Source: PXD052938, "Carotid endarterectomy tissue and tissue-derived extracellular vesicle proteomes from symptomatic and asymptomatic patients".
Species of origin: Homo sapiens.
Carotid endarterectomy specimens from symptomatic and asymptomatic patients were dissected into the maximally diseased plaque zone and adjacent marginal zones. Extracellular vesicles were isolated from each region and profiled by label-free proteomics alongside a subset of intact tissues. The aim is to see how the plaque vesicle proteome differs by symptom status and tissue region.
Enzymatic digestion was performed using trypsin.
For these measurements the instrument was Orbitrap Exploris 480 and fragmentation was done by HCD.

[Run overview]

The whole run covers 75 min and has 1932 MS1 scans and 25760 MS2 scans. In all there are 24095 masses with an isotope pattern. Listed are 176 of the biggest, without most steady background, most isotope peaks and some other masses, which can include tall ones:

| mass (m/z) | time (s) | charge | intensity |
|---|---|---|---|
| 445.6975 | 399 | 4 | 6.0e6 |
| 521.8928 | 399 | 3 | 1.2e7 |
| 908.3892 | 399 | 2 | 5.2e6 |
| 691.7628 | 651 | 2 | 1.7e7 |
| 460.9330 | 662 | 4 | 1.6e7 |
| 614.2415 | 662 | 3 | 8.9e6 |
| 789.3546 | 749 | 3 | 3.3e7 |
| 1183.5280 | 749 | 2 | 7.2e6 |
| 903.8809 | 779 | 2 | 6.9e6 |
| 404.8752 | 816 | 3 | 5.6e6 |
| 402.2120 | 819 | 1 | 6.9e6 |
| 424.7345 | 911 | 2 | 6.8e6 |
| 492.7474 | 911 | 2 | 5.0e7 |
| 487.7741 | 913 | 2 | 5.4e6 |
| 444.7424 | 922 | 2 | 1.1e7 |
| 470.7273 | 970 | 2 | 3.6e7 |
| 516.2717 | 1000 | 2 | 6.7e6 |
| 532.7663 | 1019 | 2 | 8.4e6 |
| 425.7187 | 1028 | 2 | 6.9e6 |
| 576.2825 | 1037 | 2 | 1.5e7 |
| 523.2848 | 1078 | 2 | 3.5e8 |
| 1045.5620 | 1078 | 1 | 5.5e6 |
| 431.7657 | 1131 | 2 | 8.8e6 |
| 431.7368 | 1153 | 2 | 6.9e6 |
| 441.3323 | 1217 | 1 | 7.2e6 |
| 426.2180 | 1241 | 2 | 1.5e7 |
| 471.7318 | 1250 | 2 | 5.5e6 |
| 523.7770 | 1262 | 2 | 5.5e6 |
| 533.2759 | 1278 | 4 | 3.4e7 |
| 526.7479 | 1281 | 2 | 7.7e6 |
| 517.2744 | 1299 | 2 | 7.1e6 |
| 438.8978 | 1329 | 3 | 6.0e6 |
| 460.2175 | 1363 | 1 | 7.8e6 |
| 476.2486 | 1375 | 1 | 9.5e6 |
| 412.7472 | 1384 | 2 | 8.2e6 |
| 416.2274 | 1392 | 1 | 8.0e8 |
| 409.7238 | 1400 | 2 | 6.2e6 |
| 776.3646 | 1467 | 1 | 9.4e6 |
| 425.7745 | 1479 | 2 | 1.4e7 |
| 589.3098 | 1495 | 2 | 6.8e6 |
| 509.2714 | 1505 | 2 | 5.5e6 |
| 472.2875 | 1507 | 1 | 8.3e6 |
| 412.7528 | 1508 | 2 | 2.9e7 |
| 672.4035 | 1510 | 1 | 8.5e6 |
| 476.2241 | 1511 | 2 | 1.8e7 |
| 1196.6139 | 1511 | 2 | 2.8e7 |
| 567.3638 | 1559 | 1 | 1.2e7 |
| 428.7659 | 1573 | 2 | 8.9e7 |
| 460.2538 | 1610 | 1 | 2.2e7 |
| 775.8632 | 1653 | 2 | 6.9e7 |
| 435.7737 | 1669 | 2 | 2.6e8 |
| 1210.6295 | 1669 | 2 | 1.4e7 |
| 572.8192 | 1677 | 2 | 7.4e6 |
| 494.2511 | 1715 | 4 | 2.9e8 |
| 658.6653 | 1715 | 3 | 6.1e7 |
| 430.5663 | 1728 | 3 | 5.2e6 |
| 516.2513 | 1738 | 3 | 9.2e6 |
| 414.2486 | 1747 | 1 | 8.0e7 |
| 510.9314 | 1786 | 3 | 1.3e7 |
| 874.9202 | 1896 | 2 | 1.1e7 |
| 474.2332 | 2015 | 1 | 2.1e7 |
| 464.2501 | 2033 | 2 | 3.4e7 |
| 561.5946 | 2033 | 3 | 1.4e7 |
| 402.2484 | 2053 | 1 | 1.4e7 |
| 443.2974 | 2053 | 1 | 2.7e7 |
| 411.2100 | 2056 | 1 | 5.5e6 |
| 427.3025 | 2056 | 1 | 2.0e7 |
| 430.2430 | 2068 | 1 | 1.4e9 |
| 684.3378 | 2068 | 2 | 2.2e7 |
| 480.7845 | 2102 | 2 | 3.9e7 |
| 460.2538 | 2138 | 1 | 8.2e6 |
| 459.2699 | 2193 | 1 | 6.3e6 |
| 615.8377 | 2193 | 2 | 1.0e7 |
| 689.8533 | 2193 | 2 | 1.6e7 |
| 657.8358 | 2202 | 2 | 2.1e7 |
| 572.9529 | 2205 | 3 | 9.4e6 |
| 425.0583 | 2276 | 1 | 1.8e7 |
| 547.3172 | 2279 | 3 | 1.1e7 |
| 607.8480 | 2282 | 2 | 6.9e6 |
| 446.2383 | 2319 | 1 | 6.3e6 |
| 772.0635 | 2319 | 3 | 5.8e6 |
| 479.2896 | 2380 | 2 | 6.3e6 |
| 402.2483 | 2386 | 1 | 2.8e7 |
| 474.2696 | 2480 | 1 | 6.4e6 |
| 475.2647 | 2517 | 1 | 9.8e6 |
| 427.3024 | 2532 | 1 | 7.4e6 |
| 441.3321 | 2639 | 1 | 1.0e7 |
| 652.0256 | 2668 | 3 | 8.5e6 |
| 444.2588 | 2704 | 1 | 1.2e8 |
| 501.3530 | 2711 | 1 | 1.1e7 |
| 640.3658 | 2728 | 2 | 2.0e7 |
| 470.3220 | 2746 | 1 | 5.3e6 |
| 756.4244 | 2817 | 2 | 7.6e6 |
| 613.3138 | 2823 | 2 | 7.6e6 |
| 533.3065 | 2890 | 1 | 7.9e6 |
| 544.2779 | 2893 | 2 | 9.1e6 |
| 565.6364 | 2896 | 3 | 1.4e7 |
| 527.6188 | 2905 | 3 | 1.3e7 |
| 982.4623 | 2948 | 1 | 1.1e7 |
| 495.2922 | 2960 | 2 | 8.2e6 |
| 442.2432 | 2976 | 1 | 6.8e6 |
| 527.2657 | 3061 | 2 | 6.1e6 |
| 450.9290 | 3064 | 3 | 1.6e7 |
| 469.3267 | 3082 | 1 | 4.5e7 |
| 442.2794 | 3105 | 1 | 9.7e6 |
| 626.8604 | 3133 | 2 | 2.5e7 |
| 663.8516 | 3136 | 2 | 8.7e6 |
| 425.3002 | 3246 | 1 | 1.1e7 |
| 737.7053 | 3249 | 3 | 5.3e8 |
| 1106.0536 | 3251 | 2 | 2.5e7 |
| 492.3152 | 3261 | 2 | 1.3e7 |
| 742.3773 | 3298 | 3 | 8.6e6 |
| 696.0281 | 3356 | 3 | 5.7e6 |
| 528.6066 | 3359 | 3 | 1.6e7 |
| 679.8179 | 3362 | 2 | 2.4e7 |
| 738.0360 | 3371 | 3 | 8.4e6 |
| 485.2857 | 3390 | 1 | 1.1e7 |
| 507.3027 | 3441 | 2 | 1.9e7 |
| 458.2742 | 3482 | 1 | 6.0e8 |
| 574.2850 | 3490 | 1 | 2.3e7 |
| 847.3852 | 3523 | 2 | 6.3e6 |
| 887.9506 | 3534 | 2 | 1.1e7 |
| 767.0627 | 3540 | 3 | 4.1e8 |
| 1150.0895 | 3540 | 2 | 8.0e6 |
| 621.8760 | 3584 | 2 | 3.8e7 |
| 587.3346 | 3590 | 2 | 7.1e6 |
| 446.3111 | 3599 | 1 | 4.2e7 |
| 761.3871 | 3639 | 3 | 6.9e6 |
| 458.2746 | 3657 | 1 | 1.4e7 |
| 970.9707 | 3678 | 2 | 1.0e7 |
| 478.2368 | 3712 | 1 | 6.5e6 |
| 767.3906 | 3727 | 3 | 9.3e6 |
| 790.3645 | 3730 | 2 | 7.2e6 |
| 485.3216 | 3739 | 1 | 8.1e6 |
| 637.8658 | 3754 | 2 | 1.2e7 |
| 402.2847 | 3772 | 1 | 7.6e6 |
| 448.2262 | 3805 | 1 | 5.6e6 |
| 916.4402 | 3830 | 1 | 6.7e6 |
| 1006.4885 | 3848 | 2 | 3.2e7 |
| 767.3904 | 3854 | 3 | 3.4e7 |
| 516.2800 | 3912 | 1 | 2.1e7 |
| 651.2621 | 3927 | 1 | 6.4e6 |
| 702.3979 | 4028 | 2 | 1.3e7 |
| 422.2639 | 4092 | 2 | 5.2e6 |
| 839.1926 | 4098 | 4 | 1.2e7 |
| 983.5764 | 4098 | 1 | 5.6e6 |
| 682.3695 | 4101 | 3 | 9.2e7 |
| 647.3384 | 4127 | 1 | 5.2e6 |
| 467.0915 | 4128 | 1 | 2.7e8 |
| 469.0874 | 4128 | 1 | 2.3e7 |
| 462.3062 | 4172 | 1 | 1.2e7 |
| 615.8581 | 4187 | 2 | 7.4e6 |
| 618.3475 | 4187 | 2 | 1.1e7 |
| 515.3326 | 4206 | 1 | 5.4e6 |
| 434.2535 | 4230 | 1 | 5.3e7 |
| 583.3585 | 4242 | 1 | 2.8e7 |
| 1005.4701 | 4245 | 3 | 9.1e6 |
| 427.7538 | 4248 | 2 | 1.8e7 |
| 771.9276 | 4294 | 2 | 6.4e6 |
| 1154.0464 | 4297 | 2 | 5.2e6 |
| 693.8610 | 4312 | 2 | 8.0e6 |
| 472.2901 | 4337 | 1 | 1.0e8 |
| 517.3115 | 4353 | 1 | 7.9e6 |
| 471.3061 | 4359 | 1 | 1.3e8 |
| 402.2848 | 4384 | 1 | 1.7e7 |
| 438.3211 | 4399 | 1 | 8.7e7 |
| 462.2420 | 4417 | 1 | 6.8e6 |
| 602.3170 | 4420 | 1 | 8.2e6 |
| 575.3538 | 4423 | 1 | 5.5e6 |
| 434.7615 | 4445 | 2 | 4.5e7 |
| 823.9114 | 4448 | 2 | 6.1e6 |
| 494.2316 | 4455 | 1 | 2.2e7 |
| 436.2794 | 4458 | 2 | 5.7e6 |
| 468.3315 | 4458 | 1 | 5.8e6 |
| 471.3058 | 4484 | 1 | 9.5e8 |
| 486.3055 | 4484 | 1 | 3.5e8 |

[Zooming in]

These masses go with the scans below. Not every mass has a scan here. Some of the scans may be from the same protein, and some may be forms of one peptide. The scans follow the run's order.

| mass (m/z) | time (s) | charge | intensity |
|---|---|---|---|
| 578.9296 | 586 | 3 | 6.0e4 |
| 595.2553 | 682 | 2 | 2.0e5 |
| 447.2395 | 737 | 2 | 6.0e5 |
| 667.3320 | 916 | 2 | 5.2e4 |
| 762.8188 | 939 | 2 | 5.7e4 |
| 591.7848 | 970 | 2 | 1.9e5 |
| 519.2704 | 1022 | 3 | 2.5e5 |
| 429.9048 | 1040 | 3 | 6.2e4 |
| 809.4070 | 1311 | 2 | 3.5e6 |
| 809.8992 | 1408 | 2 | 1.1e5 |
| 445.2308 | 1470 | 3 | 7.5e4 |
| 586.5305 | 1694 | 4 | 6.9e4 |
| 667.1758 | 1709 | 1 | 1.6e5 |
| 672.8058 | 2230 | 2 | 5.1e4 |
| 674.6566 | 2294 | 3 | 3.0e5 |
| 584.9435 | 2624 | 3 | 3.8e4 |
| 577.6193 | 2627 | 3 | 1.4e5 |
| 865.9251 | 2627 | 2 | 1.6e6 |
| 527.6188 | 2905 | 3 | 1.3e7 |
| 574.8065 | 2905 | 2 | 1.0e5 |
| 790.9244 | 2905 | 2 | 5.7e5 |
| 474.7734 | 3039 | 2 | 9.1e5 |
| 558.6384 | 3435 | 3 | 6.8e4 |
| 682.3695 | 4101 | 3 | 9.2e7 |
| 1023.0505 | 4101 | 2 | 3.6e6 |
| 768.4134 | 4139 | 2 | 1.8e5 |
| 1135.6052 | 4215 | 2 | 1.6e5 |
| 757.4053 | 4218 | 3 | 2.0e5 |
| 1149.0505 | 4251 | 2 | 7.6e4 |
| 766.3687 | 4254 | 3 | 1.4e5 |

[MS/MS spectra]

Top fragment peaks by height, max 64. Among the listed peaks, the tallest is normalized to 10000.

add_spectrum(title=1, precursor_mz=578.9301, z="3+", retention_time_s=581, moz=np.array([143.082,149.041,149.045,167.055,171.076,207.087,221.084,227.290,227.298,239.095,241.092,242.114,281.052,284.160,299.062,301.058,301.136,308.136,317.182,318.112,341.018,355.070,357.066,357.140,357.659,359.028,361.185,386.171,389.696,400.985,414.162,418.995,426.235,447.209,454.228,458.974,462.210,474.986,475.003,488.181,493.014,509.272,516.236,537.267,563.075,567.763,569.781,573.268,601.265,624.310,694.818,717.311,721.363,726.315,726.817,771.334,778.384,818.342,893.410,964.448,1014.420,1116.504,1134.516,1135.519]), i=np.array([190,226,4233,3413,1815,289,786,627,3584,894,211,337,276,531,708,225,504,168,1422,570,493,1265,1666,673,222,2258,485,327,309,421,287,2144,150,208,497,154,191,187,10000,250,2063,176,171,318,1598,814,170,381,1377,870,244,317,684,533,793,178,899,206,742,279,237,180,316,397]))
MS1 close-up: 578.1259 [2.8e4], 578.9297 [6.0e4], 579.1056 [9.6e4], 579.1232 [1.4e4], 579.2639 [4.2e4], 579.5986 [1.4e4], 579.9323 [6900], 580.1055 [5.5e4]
Peak labels: {"1134.516": "y11", "488.181": "b5", "601.265": "b6", "1116.504": "y11-H2O", "1135.519": "y11 13C"}
Proposed peptide: NNSGDILDIPSSQNSSS
Chance of being right: 30%
Other contenders: none
From: Kinesin-like protein KIF14 (KIF14, Q15058), if the peptide is right

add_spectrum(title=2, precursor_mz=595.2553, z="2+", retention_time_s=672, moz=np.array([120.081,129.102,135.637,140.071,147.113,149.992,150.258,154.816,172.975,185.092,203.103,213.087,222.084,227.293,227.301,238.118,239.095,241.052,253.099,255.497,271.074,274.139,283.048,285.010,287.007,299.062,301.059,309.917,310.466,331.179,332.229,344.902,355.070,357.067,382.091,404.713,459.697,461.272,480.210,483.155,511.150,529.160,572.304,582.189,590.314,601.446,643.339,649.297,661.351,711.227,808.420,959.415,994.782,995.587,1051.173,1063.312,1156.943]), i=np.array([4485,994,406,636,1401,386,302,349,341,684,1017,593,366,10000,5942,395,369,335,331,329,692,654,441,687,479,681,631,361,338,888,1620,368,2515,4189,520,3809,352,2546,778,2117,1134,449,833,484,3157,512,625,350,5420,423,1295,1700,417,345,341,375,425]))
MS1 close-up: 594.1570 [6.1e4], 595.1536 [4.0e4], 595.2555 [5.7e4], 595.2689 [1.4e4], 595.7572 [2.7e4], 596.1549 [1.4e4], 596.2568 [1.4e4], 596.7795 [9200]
Peak labels: {"147.113": "y1", "332.229": "y3", "461.272": "y4", "590.314": "y5", "661.351": "y6", "331.179": "y6(2+)", "808.420": "y7", "404.713": "y7(2+)", "959.415": "y8", "480.210": "y8(2+)", "382.091": "b3", "529.160": "b4", "129.102": "y1-H2O", "572.304": "y5-H2O", "643.339": "y6-H2O", "213.087": "b2-H2O", "511.150": "b4-H2O", "582.189": "b5-H2O", "711.227": "b6-H2O", "203.103": "a2", "120.081": "immonium F"}
Proposed peptide: ETC(triox)FAEEGKK
Chance of being right: 90%
Other contenders: none
From: Albumin (ALB, P02768)

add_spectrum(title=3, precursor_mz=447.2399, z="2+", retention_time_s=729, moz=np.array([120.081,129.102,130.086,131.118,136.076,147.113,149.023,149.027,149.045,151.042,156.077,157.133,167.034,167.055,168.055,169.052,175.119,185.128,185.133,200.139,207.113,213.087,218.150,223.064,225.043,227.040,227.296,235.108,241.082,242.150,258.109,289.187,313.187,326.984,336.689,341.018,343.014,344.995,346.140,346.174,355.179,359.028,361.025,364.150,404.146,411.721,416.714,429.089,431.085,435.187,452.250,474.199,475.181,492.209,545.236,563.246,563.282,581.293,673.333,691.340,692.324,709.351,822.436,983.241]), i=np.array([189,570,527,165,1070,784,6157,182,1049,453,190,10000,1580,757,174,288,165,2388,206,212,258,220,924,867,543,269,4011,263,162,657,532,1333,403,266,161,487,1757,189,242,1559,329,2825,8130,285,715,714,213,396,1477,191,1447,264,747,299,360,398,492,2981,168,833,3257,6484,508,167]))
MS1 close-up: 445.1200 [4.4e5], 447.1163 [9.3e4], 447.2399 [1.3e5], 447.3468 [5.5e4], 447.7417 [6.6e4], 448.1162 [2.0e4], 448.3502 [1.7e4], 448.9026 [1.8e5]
Peak labels: {"147.113": "y1", "218.150": "y2", "289.187": "y3", "452.250": "y4", "581.293": "y5", "709.351": "y6", "355.179": "y6(2+)", "822.436": "y7", "411.721": "y7(2+)", "185.128": "b2", "313.187": "b3", "129.102": "y1-H2O", "130.086": "y1-NH3", "200.139": "y2-H2O", "563.282": "y5-H2O", "691.340": "y6-H2O", "692.324": "y6-NH3", "346.174": "y6-H2O(2+)", "157.133": "a2", "207.113": "internal YA-CO", "235.108": "internal YA", "242.150": "internal LQ", "258.109": "internal QE", "346.140": "internal EYA-H2O", "364.150": "internal EYA", "435.187": "internal EYAA", "492.209": "internal QEYA", "136.076": "immonium Y"}
Proposed peptide: ALQEYAAK
Chance of being right: 99%
Other contenders: none
From: Complement component C6 (C6, P13671)

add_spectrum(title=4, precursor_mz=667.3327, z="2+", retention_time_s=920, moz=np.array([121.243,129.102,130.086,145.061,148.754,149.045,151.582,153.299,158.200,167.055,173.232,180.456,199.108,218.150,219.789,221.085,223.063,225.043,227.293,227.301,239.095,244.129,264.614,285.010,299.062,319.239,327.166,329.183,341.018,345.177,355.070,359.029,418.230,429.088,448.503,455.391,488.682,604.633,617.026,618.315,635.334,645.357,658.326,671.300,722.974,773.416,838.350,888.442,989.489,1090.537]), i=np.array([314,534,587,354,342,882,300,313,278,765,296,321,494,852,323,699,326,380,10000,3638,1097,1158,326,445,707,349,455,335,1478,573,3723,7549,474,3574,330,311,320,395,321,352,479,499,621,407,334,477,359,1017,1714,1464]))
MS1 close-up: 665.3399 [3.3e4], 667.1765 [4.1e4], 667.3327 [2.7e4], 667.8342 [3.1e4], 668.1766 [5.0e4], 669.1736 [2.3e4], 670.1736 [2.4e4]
Peak labels: {"218.150": "y2", "418.230": "y4", "645.357": "y6", "773.416": "y7", "888.442": "y8", "989.489": "y9", "1090.537": "y10", "145.061": "b2", "244.129": "b3", "345.177": "b4", "129.102": "y1-H2O", "130.086": "y1-NH3", "329.183": "y3-H2O", "327.166": "b4-H2O", "671.300": "b7-H2O", "658.326": "prec-H2O(2+)"}
Proposed peptide: SGVTTDQVQAEAK
Chance of being right: 99%
Other contenders: none
From: Immunoglobulin heavy constant mu (IGHM, P01871) (or a close relative)

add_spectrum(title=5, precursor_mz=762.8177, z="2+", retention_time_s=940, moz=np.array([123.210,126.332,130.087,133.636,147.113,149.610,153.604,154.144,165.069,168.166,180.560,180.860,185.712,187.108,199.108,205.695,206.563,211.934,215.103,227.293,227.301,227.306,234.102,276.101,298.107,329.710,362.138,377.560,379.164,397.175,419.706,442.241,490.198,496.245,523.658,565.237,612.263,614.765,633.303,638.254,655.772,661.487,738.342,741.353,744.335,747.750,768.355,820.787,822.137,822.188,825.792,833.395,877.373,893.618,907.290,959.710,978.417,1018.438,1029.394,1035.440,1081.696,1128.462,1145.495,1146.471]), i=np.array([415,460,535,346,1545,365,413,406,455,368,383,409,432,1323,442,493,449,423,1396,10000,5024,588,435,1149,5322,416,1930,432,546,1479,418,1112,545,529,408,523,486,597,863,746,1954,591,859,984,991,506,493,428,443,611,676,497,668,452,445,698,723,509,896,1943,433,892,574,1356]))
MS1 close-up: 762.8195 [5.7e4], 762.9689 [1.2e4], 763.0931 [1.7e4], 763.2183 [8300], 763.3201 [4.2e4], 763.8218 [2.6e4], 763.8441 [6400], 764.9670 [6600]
Peak labels: {"147.113": "y1", "298.107": "y2", "397.175": "y3", "496.245": "y4", "633.303": "y5", "877.373": "y7", "978.417": "y8", "1035.440": "y9", "655.772": "y11(2+)", "215.103": "b2", "362.138": "b3", "490.198": "b4", "1029.394": "b9", "1128.462": "b10", "130.087": "y1-NH3", "379.164": "y3-H2O", "744.335": "y6-H2O", "1145.495": "y10-H2O", "1146.471": "y10-NH3", "187.108": "a2", "276.101": "internal M(ox)Q"}
Proposed peptide: DVM(ox)QGTDEHVVC(triox)K
Chance of being right: 90%
Other contenders: none
From: Immunoglobulin heavy constant mu (IGHM, P01871)

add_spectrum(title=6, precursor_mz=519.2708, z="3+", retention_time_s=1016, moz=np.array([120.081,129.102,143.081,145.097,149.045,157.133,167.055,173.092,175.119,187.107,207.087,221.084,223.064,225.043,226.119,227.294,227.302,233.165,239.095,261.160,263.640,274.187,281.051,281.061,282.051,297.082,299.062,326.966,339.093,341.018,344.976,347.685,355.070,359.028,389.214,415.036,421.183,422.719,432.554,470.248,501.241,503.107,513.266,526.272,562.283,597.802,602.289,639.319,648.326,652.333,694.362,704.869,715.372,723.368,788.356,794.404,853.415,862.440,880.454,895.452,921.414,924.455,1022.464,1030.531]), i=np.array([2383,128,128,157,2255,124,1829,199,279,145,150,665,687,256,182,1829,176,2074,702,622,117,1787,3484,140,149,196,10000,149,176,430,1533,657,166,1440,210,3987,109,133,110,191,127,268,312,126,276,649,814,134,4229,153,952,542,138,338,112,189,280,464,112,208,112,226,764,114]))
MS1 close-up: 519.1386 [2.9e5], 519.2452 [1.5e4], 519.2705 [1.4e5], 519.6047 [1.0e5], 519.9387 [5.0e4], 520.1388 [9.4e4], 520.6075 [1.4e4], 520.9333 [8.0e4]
Peak labels: {"175.119": "y1", "274.187": "y2", "389.214": "y3", "526.272": "y4", "263.640": "y4(2+)", "694.362": "y6", "347.685": "y6(2+)", "562.283": "y10(2+)", "597.802": "y11(2+)", "648.326": "y12(2+)", "432.554": "y12(3+)", "704.869": "y13(2+)", "470.248": "y13(3+)", "261.160": "b2", "862.440": "b8", "1030.531": "b10", "639.319": "y12-H2O(2+)", "422.719": "b8-H2O(2+)", "233.165": "a2", "513.266": "prec-H2O(3+)", "421.183": "internal DPAH", "120.081": "immonium F"}
Proposed peptide: FLTAGRTDPAHDVR
Chance of being right: 99%
Other contenders: none
From: Collagen alpha-1(VI) chain (COL6A1, P12109)

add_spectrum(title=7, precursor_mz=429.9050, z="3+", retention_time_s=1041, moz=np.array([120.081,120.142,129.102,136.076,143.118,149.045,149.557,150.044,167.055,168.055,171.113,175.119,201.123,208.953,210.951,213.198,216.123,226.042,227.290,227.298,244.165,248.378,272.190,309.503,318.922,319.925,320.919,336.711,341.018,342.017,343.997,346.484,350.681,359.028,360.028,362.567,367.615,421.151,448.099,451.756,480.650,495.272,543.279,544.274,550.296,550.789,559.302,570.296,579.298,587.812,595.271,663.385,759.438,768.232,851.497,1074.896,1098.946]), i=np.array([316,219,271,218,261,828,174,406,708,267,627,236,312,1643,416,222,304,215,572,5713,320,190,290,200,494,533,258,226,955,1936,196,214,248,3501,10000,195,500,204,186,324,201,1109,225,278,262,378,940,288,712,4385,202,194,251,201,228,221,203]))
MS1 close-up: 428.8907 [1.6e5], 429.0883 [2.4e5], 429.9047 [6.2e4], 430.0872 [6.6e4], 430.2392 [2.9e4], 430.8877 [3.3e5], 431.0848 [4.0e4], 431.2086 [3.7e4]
Peak labels: {"175.119": "y1", "272.190": "y4(2+)", "336.711": "y5(2+)", "451.756": "y7(2+)", "495.272": "y8(2+)", "559.302": "y9(2+)", "587.812": "y10(2+)", "171.113": "b2", "550.296": "y9-H2O(2+)", "550.789": "y9-NH3(2+)", "579.298": "y10-NH3(2+)", "143.118": "a2"}
Proposed peptide: LGQSTEELRVR
Chance of being right: 99%
Other contenders: none
From: Apolipoprotein E (APOE, P02649)

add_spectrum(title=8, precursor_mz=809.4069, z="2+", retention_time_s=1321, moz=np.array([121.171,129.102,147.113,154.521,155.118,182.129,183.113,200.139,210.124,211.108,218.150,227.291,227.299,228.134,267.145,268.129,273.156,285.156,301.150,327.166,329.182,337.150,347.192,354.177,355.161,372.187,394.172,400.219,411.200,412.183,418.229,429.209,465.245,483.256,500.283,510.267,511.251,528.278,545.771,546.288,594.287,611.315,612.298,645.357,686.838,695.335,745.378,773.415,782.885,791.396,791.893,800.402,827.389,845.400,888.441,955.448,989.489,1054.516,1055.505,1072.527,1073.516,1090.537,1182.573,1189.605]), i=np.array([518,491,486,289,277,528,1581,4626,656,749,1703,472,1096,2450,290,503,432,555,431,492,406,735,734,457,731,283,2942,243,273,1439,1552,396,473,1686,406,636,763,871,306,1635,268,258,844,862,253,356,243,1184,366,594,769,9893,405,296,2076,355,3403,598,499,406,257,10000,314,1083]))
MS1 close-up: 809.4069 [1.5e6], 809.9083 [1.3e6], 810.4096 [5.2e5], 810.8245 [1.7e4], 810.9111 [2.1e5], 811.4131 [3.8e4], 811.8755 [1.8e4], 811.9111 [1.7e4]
Relative to scan 4, the neutral mass is about 284.15 Da heavier. The peaks in common include that scan's y2, y4, y6, y7, y8, y9 and y10. Moved by the same mass: that scan's b2 to 429.209 (b5 here), b3 to 528.278 (b6 here).
Peak labels: {"147.113": "y1", "218.150": "y2", "347.192": "y3", "418.229": "y4", "546.288": "y5", "645.357": "y6", "773.415": "y7", "888.441": "y8", "989.489": "y9", "1090.537": "y10", "545.771": "y10(2+)", "1189.605": "y11", "745.378": "y15(2+)", "228.134": "b2", "285.156": "b3", "372.187": "b4", "429.209": "b5", "528.278": "b6", "845.400": "b9", "1072.527": "b11", "129.102": "y1-H2O", "329.182": "y3-H2O", "400.219": "y4-H2O", "1073.516": "y10-NH3", "686.838": "y14-H2O(2+)", "210.124": "b2-H2O", "211.108": "b2-NH3", "267.145": "b3-H2O", "268.129": "b3-NH3", "354.177": "b4-H2O", "355.161": "b4-NH3", "411.200": "b5-H2O", "412.183": "b5-NH3", "510.267": "b6-H2O", "511.251": "b6-NH3", "611.315": "b7-H2O", "612.298": "b7-NH3", "827.389": "b9-H2O", "955.448": "b10-H2O", "1054.516": "b11-H2O", "1055.505": "b11-NH3", "1182.573": "b12-H2O", "200.139": "a2", "500.283": "a6", "800.402": "prec-H2O(2+)", "301.150": "internal VGSG"}
Proposed peptide: QVGSGVTTDQVQAEAK
Chance of being right: 99%
Other contenders: none
From: Immunoglobulin heavy constant mu (IGHM, P01871) (or a close relative)

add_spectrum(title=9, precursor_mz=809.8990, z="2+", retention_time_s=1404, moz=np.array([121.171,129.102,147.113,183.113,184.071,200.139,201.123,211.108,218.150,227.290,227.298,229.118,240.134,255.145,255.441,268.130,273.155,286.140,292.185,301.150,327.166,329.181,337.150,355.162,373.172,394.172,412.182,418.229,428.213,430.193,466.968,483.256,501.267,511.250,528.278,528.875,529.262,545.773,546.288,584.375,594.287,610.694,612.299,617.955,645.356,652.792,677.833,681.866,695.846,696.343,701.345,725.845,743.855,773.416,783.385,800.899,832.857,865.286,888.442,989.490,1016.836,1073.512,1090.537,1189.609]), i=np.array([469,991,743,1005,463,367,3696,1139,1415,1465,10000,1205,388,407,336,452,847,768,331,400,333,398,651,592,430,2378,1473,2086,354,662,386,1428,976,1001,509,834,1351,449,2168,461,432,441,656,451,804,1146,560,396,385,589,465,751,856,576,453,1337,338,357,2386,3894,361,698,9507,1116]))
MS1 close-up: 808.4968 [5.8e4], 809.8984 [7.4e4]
Against scan 8, the neutral mass is about 0.98 Da heavier. Shared peaks include scan 8's y5, y6, y7, y8, y9, y10, y10(2+) and y11. Shifted by that mass: scan 8's b2 to 229.118, b3 to 286.140, b4 to 373.172, b5 to 430.193, b6 to 529.262.
Peak labels: {"147.113": "y1", "218.150": "y2", "418.229": "y4", "546.288": "y5", "645.356": "y6", "773.416": "y7", "888.442": "y8", "989.490": "y9", "1090.537": "y10", "545.773": "y10(2+)", "1189.609": "y11", "695.846": "y14(2+)", "229.118": "b2", "286.140": "b3", "373.172": "b4", "430.193": "b5", "529.262": "b6", "1073.512": "b11", "129.102": "y1-H2O", "200.139": "y2-H2O", "329.181": "y3-H2O", "528.278": "y5-H2O", "211.108": "b2-H2O", "268.130": "b3-H2O", "355.162": "b4-H2O", "412.182": "b5-H2O", "511.250": "b6-H2O", "612.299": "b7-H2O", "201.123": "a2", "501.267": "a6", "800.899": "prec-H2O(2+)", "301.150": "internal VGSG", "428.213": "internal VQAE", "696.343": "y14(2+) 13C"}
Proposed peptide: Q(deam)VGSGVTTDQVQAEAK
Chance of being right: 99%
Other contenders: none
From: Immunoglobulin heavy constant mu (IGHM, P01871) (or a close relative)

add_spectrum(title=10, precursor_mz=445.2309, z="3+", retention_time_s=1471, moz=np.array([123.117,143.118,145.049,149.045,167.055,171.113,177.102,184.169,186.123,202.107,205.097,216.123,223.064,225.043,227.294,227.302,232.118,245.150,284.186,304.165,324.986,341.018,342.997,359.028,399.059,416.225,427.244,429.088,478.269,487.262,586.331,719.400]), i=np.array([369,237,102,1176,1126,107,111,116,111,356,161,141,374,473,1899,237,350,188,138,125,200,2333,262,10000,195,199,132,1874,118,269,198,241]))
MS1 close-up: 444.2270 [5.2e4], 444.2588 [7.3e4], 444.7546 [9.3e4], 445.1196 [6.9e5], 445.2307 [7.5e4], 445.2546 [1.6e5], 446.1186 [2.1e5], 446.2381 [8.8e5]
Peak labels: {"478.269": "y4"}
Proposed peptide: ENLDRDIALM(ox)K
Chance of being right: 60%
Other contenders: none
From: Prothrombin (F2, P00734), if the peptide is right

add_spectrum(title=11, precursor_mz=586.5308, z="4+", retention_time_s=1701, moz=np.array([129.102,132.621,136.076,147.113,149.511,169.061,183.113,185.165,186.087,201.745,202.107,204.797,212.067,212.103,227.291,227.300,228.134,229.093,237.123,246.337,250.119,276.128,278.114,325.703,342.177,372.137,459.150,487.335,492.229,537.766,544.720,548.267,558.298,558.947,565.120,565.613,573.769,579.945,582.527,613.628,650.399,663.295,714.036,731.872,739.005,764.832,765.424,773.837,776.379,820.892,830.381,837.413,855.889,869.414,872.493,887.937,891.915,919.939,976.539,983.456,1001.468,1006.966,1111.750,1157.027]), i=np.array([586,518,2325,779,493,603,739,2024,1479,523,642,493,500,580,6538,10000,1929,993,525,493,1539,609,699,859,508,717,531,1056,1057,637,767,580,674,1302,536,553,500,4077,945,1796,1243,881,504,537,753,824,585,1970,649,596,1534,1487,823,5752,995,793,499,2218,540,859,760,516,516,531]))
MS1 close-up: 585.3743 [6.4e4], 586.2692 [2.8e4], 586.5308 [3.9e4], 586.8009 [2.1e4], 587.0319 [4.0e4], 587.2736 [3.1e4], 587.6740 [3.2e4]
Peak labels: {"147.113": "y1", "487.335": "y4", "650.399": "y5", "325.703": "y5(2+)", "765.424": "y6", "820.892": "y13(2+)", "869.414": "y14(2+)", "579.945": "y14(3+)", "919.939": "y15(2+)", "613.628": "y15(3+)", "1001.468": "y16(2+)", "228.134": "b2", "342.177": "b3", "129.102": "y1-H2O", "837.413": "y14-CH4SO(2+)", "887.937": "y15-CH4SO(2+)", "136.076": "immonium Y"}
Proposed peptide: INNYTPDM(ox)NREDVDYAIRK
Chance of being right: 99%
Other contenders: none
From: Macrophage metalloelastase (MMP12, P39900)

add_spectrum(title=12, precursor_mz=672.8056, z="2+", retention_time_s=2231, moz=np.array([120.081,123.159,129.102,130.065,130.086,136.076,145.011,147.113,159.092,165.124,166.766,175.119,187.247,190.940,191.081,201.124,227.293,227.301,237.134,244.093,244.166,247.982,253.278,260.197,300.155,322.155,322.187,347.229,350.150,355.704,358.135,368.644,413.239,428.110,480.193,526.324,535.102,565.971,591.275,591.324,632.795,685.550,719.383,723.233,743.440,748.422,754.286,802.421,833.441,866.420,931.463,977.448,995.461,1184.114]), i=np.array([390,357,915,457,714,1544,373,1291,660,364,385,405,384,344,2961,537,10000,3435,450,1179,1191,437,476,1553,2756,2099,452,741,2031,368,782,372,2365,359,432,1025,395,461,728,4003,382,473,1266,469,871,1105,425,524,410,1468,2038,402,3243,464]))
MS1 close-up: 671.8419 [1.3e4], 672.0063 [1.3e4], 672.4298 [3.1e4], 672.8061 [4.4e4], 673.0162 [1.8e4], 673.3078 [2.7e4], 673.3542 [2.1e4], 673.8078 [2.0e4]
Peak labels: {"175.119": "y1", "322.187": "y2", "591.324": "y5", "719.383": "y6", "866.420": "y7", "995.461": "y8", "591.275": "y9(2+)", "350.150": "b2", "754.286": "b5", "802.421": "y7-CH4SO", "931.463": "y8-CH4SO", "977.448": "y8-H2O", "322.155": "a2", "120.081": "immonium F", "136.076": "immonium Y", "159.092": "immonium W"}
Proposed peptide: YWEM(ox)QPATFR
Chance of being right: 99%
Other contenders: none
From: Asporin (ASPN, Q9BXN1)

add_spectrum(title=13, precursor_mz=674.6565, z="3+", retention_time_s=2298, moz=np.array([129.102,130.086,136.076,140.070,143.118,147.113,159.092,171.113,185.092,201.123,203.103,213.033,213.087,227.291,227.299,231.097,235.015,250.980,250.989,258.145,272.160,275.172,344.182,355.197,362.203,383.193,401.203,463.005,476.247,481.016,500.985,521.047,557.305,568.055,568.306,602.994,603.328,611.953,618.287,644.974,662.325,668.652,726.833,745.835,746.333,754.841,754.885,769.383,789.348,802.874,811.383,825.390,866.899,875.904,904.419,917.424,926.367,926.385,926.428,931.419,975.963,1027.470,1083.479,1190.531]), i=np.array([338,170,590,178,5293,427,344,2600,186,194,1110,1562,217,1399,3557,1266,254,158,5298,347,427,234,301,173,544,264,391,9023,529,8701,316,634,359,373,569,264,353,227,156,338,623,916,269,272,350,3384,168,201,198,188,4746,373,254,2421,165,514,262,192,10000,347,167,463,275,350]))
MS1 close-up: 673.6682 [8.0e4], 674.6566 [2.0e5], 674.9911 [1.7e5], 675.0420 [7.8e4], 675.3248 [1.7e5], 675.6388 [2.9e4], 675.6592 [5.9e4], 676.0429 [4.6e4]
Peak labels: nothing assigned
Proposed peptide: no confident match

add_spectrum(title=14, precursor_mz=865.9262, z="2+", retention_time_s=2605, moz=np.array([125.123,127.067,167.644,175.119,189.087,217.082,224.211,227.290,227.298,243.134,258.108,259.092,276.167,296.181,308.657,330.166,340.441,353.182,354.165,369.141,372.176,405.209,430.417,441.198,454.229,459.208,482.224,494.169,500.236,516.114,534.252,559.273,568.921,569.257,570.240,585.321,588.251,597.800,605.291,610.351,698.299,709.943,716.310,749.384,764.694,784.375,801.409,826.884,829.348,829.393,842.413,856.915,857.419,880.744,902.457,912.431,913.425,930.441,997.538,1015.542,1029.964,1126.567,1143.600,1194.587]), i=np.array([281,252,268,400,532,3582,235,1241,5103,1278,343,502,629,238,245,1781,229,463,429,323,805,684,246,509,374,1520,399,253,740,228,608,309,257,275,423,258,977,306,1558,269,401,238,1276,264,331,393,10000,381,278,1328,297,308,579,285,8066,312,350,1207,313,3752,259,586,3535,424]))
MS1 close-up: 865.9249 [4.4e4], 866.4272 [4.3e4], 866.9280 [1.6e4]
Peak labels: {"175.119": "y1", "276.167": "y2", "405.209": "y3", "534.252": "y4", "605.291": "y5", "801.409": "y7", "902.457": "y8", "1015.542": "y9", "1143.600": "y10", "217.082": "b2", "330.166": "b3", "459.208": "b4", "588.251": "b5", "716.310": "b6", "829.393": "b7", "930.441": "b8", "1126.567": "b10", "997.538": "y9-H2O", "441.198": "b4-H2O", "570.240": "b5-H2O", "698.299": "b6-H2O", "912.431": "b8-H2O", "189.087": "a2", "856.915": "prec-H2O(2+)", "857.419": "prec-NH3(2+)", "243.134": "internal EL", "258.108": "internal EQ", "259.092": "internal EE", "354.165": "internal ELE-H2O", "372.176": "internal ELE", "500.236": "internal LEEQ"}
Proposed peptide: SELEEQLTPVAEETR
Chance of being right: 99%
Other contenders: none
From: Apolipoprotein E (APOE, P02649)

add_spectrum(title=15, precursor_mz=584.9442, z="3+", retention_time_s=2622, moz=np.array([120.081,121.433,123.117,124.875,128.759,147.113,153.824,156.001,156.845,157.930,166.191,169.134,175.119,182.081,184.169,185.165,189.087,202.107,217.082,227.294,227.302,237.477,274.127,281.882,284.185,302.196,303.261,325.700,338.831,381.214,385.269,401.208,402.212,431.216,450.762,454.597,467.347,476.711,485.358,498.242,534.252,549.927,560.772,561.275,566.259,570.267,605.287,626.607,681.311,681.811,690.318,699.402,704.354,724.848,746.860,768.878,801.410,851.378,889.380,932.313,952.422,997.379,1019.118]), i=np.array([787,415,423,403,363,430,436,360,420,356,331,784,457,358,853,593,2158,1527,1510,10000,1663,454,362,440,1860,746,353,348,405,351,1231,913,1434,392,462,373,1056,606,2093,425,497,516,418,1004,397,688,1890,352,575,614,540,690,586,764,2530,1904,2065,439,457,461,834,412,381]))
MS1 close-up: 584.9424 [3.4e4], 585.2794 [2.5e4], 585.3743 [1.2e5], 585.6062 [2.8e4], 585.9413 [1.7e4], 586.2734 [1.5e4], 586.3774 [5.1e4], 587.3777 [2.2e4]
Relative to scan 14, this peptide measures about 21.97 Da heavier. Recurring here: scan 14's b2, y1, y4, y5 and y7. Moved by the same mass: scan 14's b7 to 851.378, b8 to 952.422.
Peak labels: {"175.119": "y1", "534.252": "y4", "605.287": "y5", "704.354": "y6", "801.410": "y7", "401.208": "y7(2+)", "768.878": "y13(2+)", "217.082": "b2", "851.378": "b7", "952.422": "b8", "189.087": "a2"}
Proposed peptide: SELEEQLTPVAEETR plus a sodium ion in place of a proton (+21.982 Da), site not determined
Chance of being right: 90%
Other contenders: none
From: Apolipoprotein E (APOE, P02649)

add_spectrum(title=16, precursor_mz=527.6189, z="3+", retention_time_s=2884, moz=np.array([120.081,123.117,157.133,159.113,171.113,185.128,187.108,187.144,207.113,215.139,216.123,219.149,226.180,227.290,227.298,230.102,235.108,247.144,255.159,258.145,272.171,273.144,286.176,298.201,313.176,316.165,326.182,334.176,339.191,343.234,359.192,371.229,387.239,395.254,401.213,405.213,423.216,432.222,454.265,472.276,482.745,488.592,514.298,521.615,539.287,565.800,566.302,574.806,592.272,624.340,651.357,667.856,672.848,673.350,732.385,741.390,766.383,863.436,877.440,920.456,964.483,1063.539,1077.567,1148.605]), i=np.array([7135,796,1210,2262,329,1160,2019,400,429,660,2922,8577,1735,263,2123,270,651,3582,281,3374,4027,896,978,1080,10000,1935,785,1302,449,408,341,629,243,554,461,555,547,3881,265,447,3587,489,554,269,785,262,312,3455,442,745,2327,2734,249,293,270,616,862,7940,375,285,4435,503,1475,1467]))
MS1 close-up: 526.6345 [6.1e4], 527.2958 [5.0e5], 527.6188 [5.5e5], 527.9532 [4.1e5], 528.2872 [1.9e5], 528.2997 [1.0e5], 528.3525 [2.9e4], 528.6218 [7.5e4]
Peak labels: {"272.171": "y2", "401.213": "y3", "514.298": "y4", "651.357": "y5", "326.182": "y5(2+)", "766.383": "y6", "863.436": "y7", "432.222": "y7(2+)", "964.483": "y8", "482.745": "y8(2+)", "1077.567": "y9", "539.287": "y9(2+)", "1148.605": "y10", "574.806": "y10(2+)", "624.340": "y11(2+)", "667.856": "y12(2+)", "741.390": "y13(2+)", "247.144": "b2", "334.176": "b3", "423.216": "y7-H2O(2+)", "565.800": "y10-H2O(2+)", "732.385": "y13-H2O(2+)", "316.165": "b3-H2O", "219.149": "a2", "521.615": "prec-H2O(3+)", "157.133": "internal AI-CO", "159.113": "internal SV-CO", "171.113": "internal VA", "185.128": "internal AI", "187.108": "internal SV", "187.144": "internal IT-CO", "207.113": "internal FS-CO", "215.139": "internal IT", "235.108": "internal FS", "258.145": "internal SVA", "286.176": "internal AIT", "371.229": "internal SVAI", "405.213": "internal FSVA", "592.272": "internal PDHLE", "120.081": "immonium F", "566.302": "y10-H2O(2+) 13C"}
Proposed peptide: VFSVAITPDHLEPR
Chance of being right: 99%
Other contenders: none
From: Collagen alpha-1(VI) chain (COL6A1, P12109)

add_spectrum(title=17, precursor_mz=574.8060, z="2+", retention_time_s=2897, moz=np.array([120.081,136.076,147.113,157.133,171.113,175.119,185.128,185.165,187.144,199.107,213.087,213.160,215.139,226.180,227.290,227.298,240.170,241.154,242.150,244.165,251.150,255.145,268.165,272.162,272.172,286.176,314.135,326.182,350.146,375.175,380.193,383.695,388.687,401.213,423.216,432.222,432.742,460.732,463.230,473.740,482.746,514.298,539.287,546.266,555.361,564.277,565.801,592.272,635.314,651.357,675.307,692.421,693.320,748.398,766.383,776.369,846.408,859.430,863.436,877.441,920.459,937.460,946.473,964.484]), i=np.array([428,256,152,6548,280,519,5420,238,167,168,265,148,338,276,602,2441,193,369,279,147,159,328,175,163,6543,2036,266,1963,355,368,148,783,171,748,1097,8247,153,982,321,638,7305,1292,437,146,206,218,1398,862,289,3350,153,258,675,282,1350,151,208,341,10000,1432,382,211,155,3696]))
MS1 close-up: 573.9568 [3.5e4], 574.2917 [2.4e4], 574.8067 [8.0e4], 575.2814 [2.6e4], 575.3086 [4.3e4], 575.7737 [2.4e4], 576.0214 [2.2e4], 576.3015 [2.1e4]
Compared with scan 16, the neutral mass is about 432.24 Da lighter. The two peak together, so the shorter may have broken off the longer in the ion source. Recurring here: that scan's y5, y5(2+), y6, y7, y7(2+), y8, y8(2+) and y9(2+).
Peak labels: {"175.119": "y1", "272.172": "y2", "401.213": "y3", "514.298": "y4", "651.357": "y5", "326.182": "y5(2+)", "766.383": "y6", "383.695": "y6(2+)", "863.436": "y7", "432.222": "y7(2+)", "964.484": "y8", "482.746": "y8(2+)", "539.287": "y9(2+)", "185.128": "b2", "286.176": "b3", "635.314": "b6", "748.398": "b7", "877.441": "b8", "255.145": "y2-NH3", "846.408": "y7-NH3", "423.216": "y7-H2O(2+)", "946.473": "y8-H2O", "473.740": "y8-H2O(2+)", "268.165": "b3-H2O", "859.430": "b8-H2O", "157.133": "a2", "565.801": "prec-H2O(2+)", "171.113": "internal TP-CO", "187.144": "internal IT-CO", "199.107": "internal TP", "213.087": "internal PD", "215.139": "internal IT", "251.150": "internal HL", "314.135": "internal TPD", "350.146": "internal PDH", "380.193": "internal HLE", "463.230": "internal PDHL", "592.272": "internal PDHLE"}
Proposed peptide: AITPDHLEPR
Chance of being right: 99%
Other contenders: none
From: Collagen alpha-1(VI) chain (COL6A1, P12109)

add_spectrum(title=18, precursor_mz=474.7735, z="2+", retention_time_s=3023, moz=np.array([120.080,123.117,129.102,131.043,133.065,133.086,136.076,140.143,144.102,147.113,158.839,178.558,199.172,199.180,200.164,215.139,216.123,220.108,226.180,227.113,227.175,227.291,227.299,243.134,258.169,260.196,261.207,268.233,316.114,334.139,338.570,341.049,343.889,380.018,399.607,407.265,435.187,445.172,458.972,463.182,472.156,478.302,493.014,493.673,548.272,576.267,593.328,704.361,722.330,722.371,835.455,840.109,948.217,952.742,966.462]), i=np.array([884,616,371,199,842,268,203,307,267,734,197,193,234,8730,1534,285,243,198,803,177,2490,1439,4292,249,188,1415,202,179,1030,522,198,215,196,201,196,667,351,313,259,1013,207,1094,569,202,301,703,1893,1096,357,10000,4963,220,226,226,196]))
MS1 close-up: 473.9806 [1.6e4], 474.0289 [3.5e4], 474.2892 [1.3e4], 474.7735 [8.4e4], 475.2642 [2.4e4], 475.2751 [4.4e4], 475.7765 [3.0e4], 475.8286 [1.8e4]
Peak labels: {"147.113": "y1", "260.196": "y2", "407.265": "y3", "478.302": "y4", "593.328": "y5", "722.371": "y6", "835.455": "y7", "227.175": "b2", "129.102": "y1-H2O", "704.361": "y6-H2O", "199.180": "a2", "215.139": "internal LE-CO", "243.134": "internal LE", "316.114": "internal EDA", "334.139": "internal DAF", "463.182": "internal EDAF", "120.080": "immonium F"}
Proposed peptide: LLEDAFLK
Chance of being right: 99%
Other contenders: none
From: Collagen alpha-1(VI) chain (COL6A1, P12109)

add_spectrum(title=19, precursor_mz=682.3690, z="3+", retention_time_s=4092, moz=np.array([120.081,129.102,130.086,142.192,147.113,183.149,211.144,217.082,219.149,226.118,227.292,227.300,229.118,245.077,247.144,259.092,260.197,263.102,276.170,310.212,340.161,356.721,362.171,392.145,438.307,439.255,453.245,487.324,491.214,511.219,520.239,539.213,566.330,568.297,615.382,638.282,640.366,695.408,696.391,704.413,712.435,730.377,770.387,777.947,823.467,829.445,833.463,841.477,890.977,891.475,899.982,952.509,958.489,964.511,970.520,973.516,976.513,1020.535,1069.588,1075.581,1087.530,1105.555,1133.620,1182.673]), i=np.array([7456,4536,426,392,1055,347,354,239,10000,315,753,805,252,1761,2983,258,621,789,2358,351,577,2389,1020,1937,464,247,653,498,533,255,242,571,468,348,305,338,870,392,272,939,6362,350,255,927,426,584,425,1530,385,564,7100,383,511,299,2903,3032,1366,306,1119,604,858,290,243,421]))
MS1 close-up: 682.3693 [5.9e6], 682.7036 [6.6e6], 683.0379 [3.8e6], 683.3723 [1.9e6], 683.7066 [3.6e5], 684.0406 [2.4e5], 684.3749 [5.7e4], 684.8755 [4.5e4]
Peak labels: {"147.113": "y1", "260.197": "y2", "487.324": "y4", "615.382": "y5", "712.435": "y6", "356.721": "y6(2+)", "841.477": "y7", "970.520": "y8", "1069.588": "y9", "1182.673": "y10", "640.366": "y11(2+)", "704.413": "y12(2+)", "777.947": "y13(2+)", "899.982": "y15(2+)", "973.516": "y16(2+)", "247.144": "b2", "362.171": "b3", "491.214": "b4", "638.282": "b5", "976.513": "b8", "1075.581": "b9", "129.102": "y1-H2O", "130.086": "y1-NH3", "695.408": "y6-NH3", "823.467": "y7-H2O", "952.509": "y8-H2O", "833.463": "y14-H2O(2+)", "890.977": "y15-H2O(2+)", "891.475": "y15-NH3(2+)", "964.511": "y16-H2O(2+)", "219.149": "a2", "183.149": "internal PL-CO", "211.144": "internal PL", "217.082": "internal DE-CO", "226.118": "internal PQ", "229.118": "internal VE", "245.077": "internal DE", "259.092": "internal EE", "263.102": "internal FD", "276.170": "internal FK", "310.212": "internal PLV", "340.161": "internal PQN", "392.145": "internal FDE", "438.307": "internal KPLV", "439.255": "internal PLVE", "453.245": "internal PQNL", "520.239": "internal DEFK", "539.213": "internal FDEF", "566.330": "internal PQNLI", "568.297": "internal PLVEE", "120.081": "immonium F"}
Proposed peptide: VFDEFKPLVEEPQNLIK
Chance of being right: 99%
Other contenders: none
From: Albumin (ALB, P02768)

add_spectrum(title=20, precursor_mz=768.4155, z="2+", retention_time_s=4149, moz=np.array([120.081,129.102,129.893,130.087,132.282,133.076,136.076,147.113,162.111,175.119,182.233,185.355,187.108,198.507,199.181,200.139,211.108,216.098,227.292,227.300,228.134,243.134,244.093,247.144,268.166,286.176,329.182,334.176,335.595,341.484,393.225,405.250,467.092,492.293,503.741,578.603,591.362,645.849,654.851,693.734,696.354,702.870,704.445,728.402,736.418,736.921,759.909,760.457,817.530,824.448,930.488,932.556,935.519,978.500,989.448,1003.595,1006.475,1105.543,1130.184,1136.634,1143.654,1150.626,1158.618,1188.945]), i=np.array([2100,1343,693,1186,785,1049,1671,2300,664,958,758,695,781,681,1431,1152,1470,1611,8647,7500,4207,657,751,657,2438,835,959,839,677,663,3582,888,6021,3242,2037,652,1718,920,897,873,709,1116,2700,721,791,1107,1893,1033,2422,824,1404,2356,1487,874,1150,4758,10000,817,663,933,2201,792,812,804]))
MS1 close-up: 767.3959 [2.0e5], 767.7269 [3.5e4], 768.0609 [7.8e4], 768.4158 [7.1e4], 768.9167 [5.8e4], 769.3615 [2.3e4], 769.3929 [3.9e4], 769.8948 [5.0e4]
Peak labels: {"175.119": "y1", "393.225": "y3", "492.293": "y4", "591.362": "y5", "704.445": "y6", "817.530": "y7", "932.556": "y8", "1003.595": "y9", "1150.626": "y10", "654.851": "y12(2+)", "228.134": "b2", "329.182": "b3", "1143.654": "y11-CH4SO", "645.849": "y12-H2O(2+)", "702.870": "y13-H2O(2+)", "211.108": "b2-NH3", "200.139": "a2", "736.418": "prec-CH4SO(2+)", "759.909": "prec-NH3(2+)", "120.081": "immonium F", "736.921": "prec-CH4SO(2+) 13C"}
Proposed peptide: INTGM(ox)ADILVVFAR
Chance of being right: 99%
Other contenders: none
From: Macrophage metalloelastase (MMP12, P39900)

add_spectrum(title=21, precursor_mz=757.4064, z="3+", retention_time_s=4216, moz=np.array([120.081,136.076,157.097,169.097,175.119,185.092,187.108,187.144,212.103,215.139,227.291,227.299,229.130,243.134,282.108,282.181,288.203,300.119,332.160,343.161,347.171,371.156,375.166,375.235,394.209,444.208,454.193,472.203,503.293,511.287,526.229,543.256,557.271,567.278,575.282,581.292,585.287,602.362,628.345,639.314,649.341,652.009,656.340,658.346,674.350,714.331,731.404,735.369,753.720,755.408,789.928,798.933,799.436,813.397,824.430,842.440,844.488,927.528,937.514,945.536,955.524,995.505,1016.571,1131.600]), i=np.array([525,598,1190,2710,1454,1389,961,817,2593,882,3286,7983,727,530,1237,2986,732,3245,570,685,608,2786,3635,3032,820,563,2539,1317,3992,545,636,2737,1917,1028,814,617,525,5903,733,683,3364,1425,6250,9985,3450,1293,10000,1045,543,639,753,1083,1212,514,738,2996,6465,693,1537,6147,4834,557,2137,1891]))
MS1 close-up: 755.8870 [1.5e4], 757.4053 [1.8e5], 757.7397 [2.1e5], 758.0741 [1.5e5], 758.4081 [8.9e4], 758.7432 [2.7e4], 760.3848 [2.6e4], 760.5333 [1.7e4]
Peak labels: {"175.119": "y1", "288.203": "y2", "375.235": "y3", "503.293": "y4", "602.362": "y5", "731.404": "y6", "844.488": "y7", "945.536": "y8", "1016.571": "y9", "1131.600": "y10", "658.346": "y12(2+)", "798.933": "y15(2+)", "187.108": "b2", "511.287": "b5", "674.350": "b6", "842.440": "b8", "955.524": "b9", "927.528": "y8-H2O", "649.341": "y12-H2O(2+)", "789.928": "y15-H2O(2+)", "169.097": "b2-H2O", "282.181": "b3-H2O", "656.340": "b6-H2O", "824.430": "b8-H2O", "937.514": "b9-H2O", "157.097": "internal PS-CO", "185.092": "internal PS", "187.144": "internal TL-CO", "212.103": "internal PN", "215.139": "internal TL", "243.134": "internal LE", "282.108": "internal PSD-H2O", "300.119": "internal PSD", "332.160": "internal YPA", "371.156": "internal PSDA", "375.166": "internal PNY", "444.208": "internal EVQS", "472.203": "internal PSDAT", "543.256": "internal PNYPA", "581.292": "internal PAIPSD", "585.287": "internal PSDATL", "136.076": "immonium Y", "799.436": "y15(2+) 13C"}
Proposed peptide: VSLPNYPAIPSDATLEVQSLR
Chance of being right: 99%
Other contenders: none
From: Aggrecan core protein (ACAN, P16112)

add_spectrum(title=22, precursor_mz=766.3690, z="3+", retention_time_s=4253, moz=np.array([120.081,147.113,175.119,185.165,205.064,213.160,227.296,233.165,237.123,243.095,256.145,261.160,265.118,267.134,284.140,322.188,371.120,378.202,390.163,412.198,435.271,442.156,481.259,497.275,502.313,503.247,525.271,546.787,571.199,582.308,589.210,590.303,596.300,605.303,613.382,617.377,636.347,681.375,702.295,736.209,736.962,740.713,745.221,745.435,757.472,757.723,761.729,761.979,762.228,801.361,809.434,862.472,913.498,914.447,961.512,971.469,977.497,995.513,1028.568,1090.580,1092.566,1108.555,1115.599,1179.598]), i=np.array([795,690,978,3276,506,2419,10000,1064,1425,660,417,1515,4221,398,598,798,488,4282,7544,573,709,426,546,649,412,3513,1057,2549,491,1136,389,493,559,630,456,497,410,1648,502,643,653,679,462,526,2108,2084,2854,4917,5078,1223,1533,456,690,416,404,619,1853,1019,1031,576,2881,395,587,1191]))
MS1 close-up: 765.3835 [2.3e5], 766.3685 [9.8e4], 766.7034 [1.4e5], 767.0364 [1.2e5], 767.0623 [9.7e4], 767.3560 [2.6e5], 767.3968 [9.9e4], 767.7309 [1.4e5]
Peak labels: {"175.119": "y1", "322.188": "y2", "435.271": "y3", "582.308": "y4", "681.375": "y5", "809.434": "y6", "995.513": "y7", "1092.566": "y8", "546.787": "y8(2+)", "1179.598": "y9", "590.303": "y9(2+)", "213.160": "b2", "801.361": "b8", "914.447": "b9", "971.469": "b10", "617.377": "y5-CH4SO", "745.435": "y6-CH4SO", "1028.568": "y8-CH4SO", "1115.599": "y9-CH4SO", "185.165": "a2", "412.198": "internal PWQ", "120.081": "immonium F"}
Proposed peptide: IVEGSDAEIGM(ox)SPWQVM(ox)LFR
Chance of being right: 99%
Other contenders: none
From: Prothrombin (F2, P00734)
Probable second peptide in the scan: IITHPNFNGNTLDNDIM(ox)LIK [z=3] - y1 147.113, y7 862.472, y8 977.497, y9 1090.580, b10 1108.555

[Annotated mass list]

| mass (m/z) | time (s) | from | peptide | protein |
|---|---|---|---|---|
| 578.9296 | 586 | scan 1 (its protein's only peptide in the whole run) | NNSGDILDIPSSQNSSS (only a guess) | KIF14, if the peptide is right (rests on one peptide) |
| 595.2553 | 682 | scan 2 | ETC(triox)FAEEGKK | ALB |
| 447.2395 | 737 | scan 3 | ALQEYAAK | C6 |
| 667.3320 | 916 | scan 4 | SGVTTDQVQAEAK | IGHM (or a close relative) |
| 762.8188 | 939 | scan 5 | DVM(ox)QGTDEHVVC(triox)K | IGHM |
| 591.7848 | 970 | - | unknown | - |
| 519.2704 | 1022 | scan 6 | FLTAGRTDPAHDVR | COL6A1 |
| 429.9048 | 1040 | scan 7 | LGQSTEELRVR | APOE |
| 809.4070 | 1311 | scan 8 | QVGSGVTTDQVQAEAK | IGHM (or a close relative) |
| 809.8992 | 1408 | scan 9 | Q(deam)VGSGVTTDQVQAEAK | IGHM (or a close relative) |
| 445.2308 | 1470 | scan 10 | ENLDRDIALM(ox)K (uncertain) | F2, if the peptide is right |
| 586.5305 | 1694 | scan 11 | INNYTPDM(ox)NREDVDYAIRK | MMP12 |
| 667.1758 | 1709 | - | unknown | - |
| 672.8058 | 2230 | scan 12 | YWEM(ox)QPATFR | ASPN |
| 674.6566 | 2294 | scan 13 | unknown | - |
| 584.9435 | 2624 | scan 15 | SELEEQLTPVAEETR and a sodium ion in place of a proton (+21.982 Da), position not fixed by the fragments | APOE |
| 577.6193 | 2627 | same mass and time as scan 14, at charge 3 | SELEEQLTPVAEETR | APOE |
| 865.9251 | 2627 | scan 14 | SELEEQLTPVAEETR | APOE |
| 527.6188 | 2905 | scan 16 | VFSVAITPDHLEPR | COL6A1 |
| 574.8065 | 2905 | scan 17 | AITPDHLEPR | COL6A1 |
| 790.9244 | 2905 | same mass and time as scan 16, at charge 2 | VFSVAITPDHLEPR | COL6A1 |
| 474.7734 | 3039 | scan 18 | LLEDAFLK | COL6A1 |
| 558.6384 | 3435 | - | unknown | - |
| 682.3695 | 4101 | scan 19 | VFDEFKPLVEEPQNLIK | ALB |
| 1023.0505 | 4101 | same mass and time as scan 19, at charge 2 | VFDEFKPLVEEPQNLIK | ALB |
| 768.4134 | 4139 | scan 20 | INTGM(ox)ADILVVFAR | MMP12 |
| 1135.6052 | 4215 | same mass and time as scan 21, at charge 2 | VSLPNYPAIPSDATLEVQSLR | ACAN |
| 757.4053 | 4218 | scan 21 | VSLPNYPAIPSDATLEVQSLR | ACAN |
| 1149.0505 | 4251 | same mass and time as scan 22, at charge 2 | IVEGSDAEIGM(ox)SPWQVM(ox)LFR | F2 |
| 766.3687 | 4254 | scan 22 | IVEGSDAEIGM(ox)SPWQVM(ox)LFR | F2 |

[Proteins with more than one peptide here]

- Scans 2 and 19: 2 peptides of Albumin (ALB, P02768). These scans cover residues 397-413 and 589-598 of its 609 residues.
- Scans 4, 5, 8 and 9: 3 peptides of Immunoglobulin heavy constant mu (IGHM, P01871). These scans cover residues 77-89 and 154-169 of its 474 residues. 2 of the peptides could also come from a close relative.
- Scans 6, 16, 17 and 18: 4 peptides of Collagen alpha-1(VI) chain (COL6A1, P12109). These scans cover residues 186-199, 796-803 and 859-872 of its 1028 residues.
- Scans 7, 14 and 15: 2 peptides of Apolipoprotein E (APOE, P02649). These scans cover residues 94-108 and 144-154 of its 317 residues.
- Scans 11 and 20: 2 peptides of Macrophage metalloelastase (MMP12, P39900). These scans cover residues 118-136 and 152-165 of its 470 residues.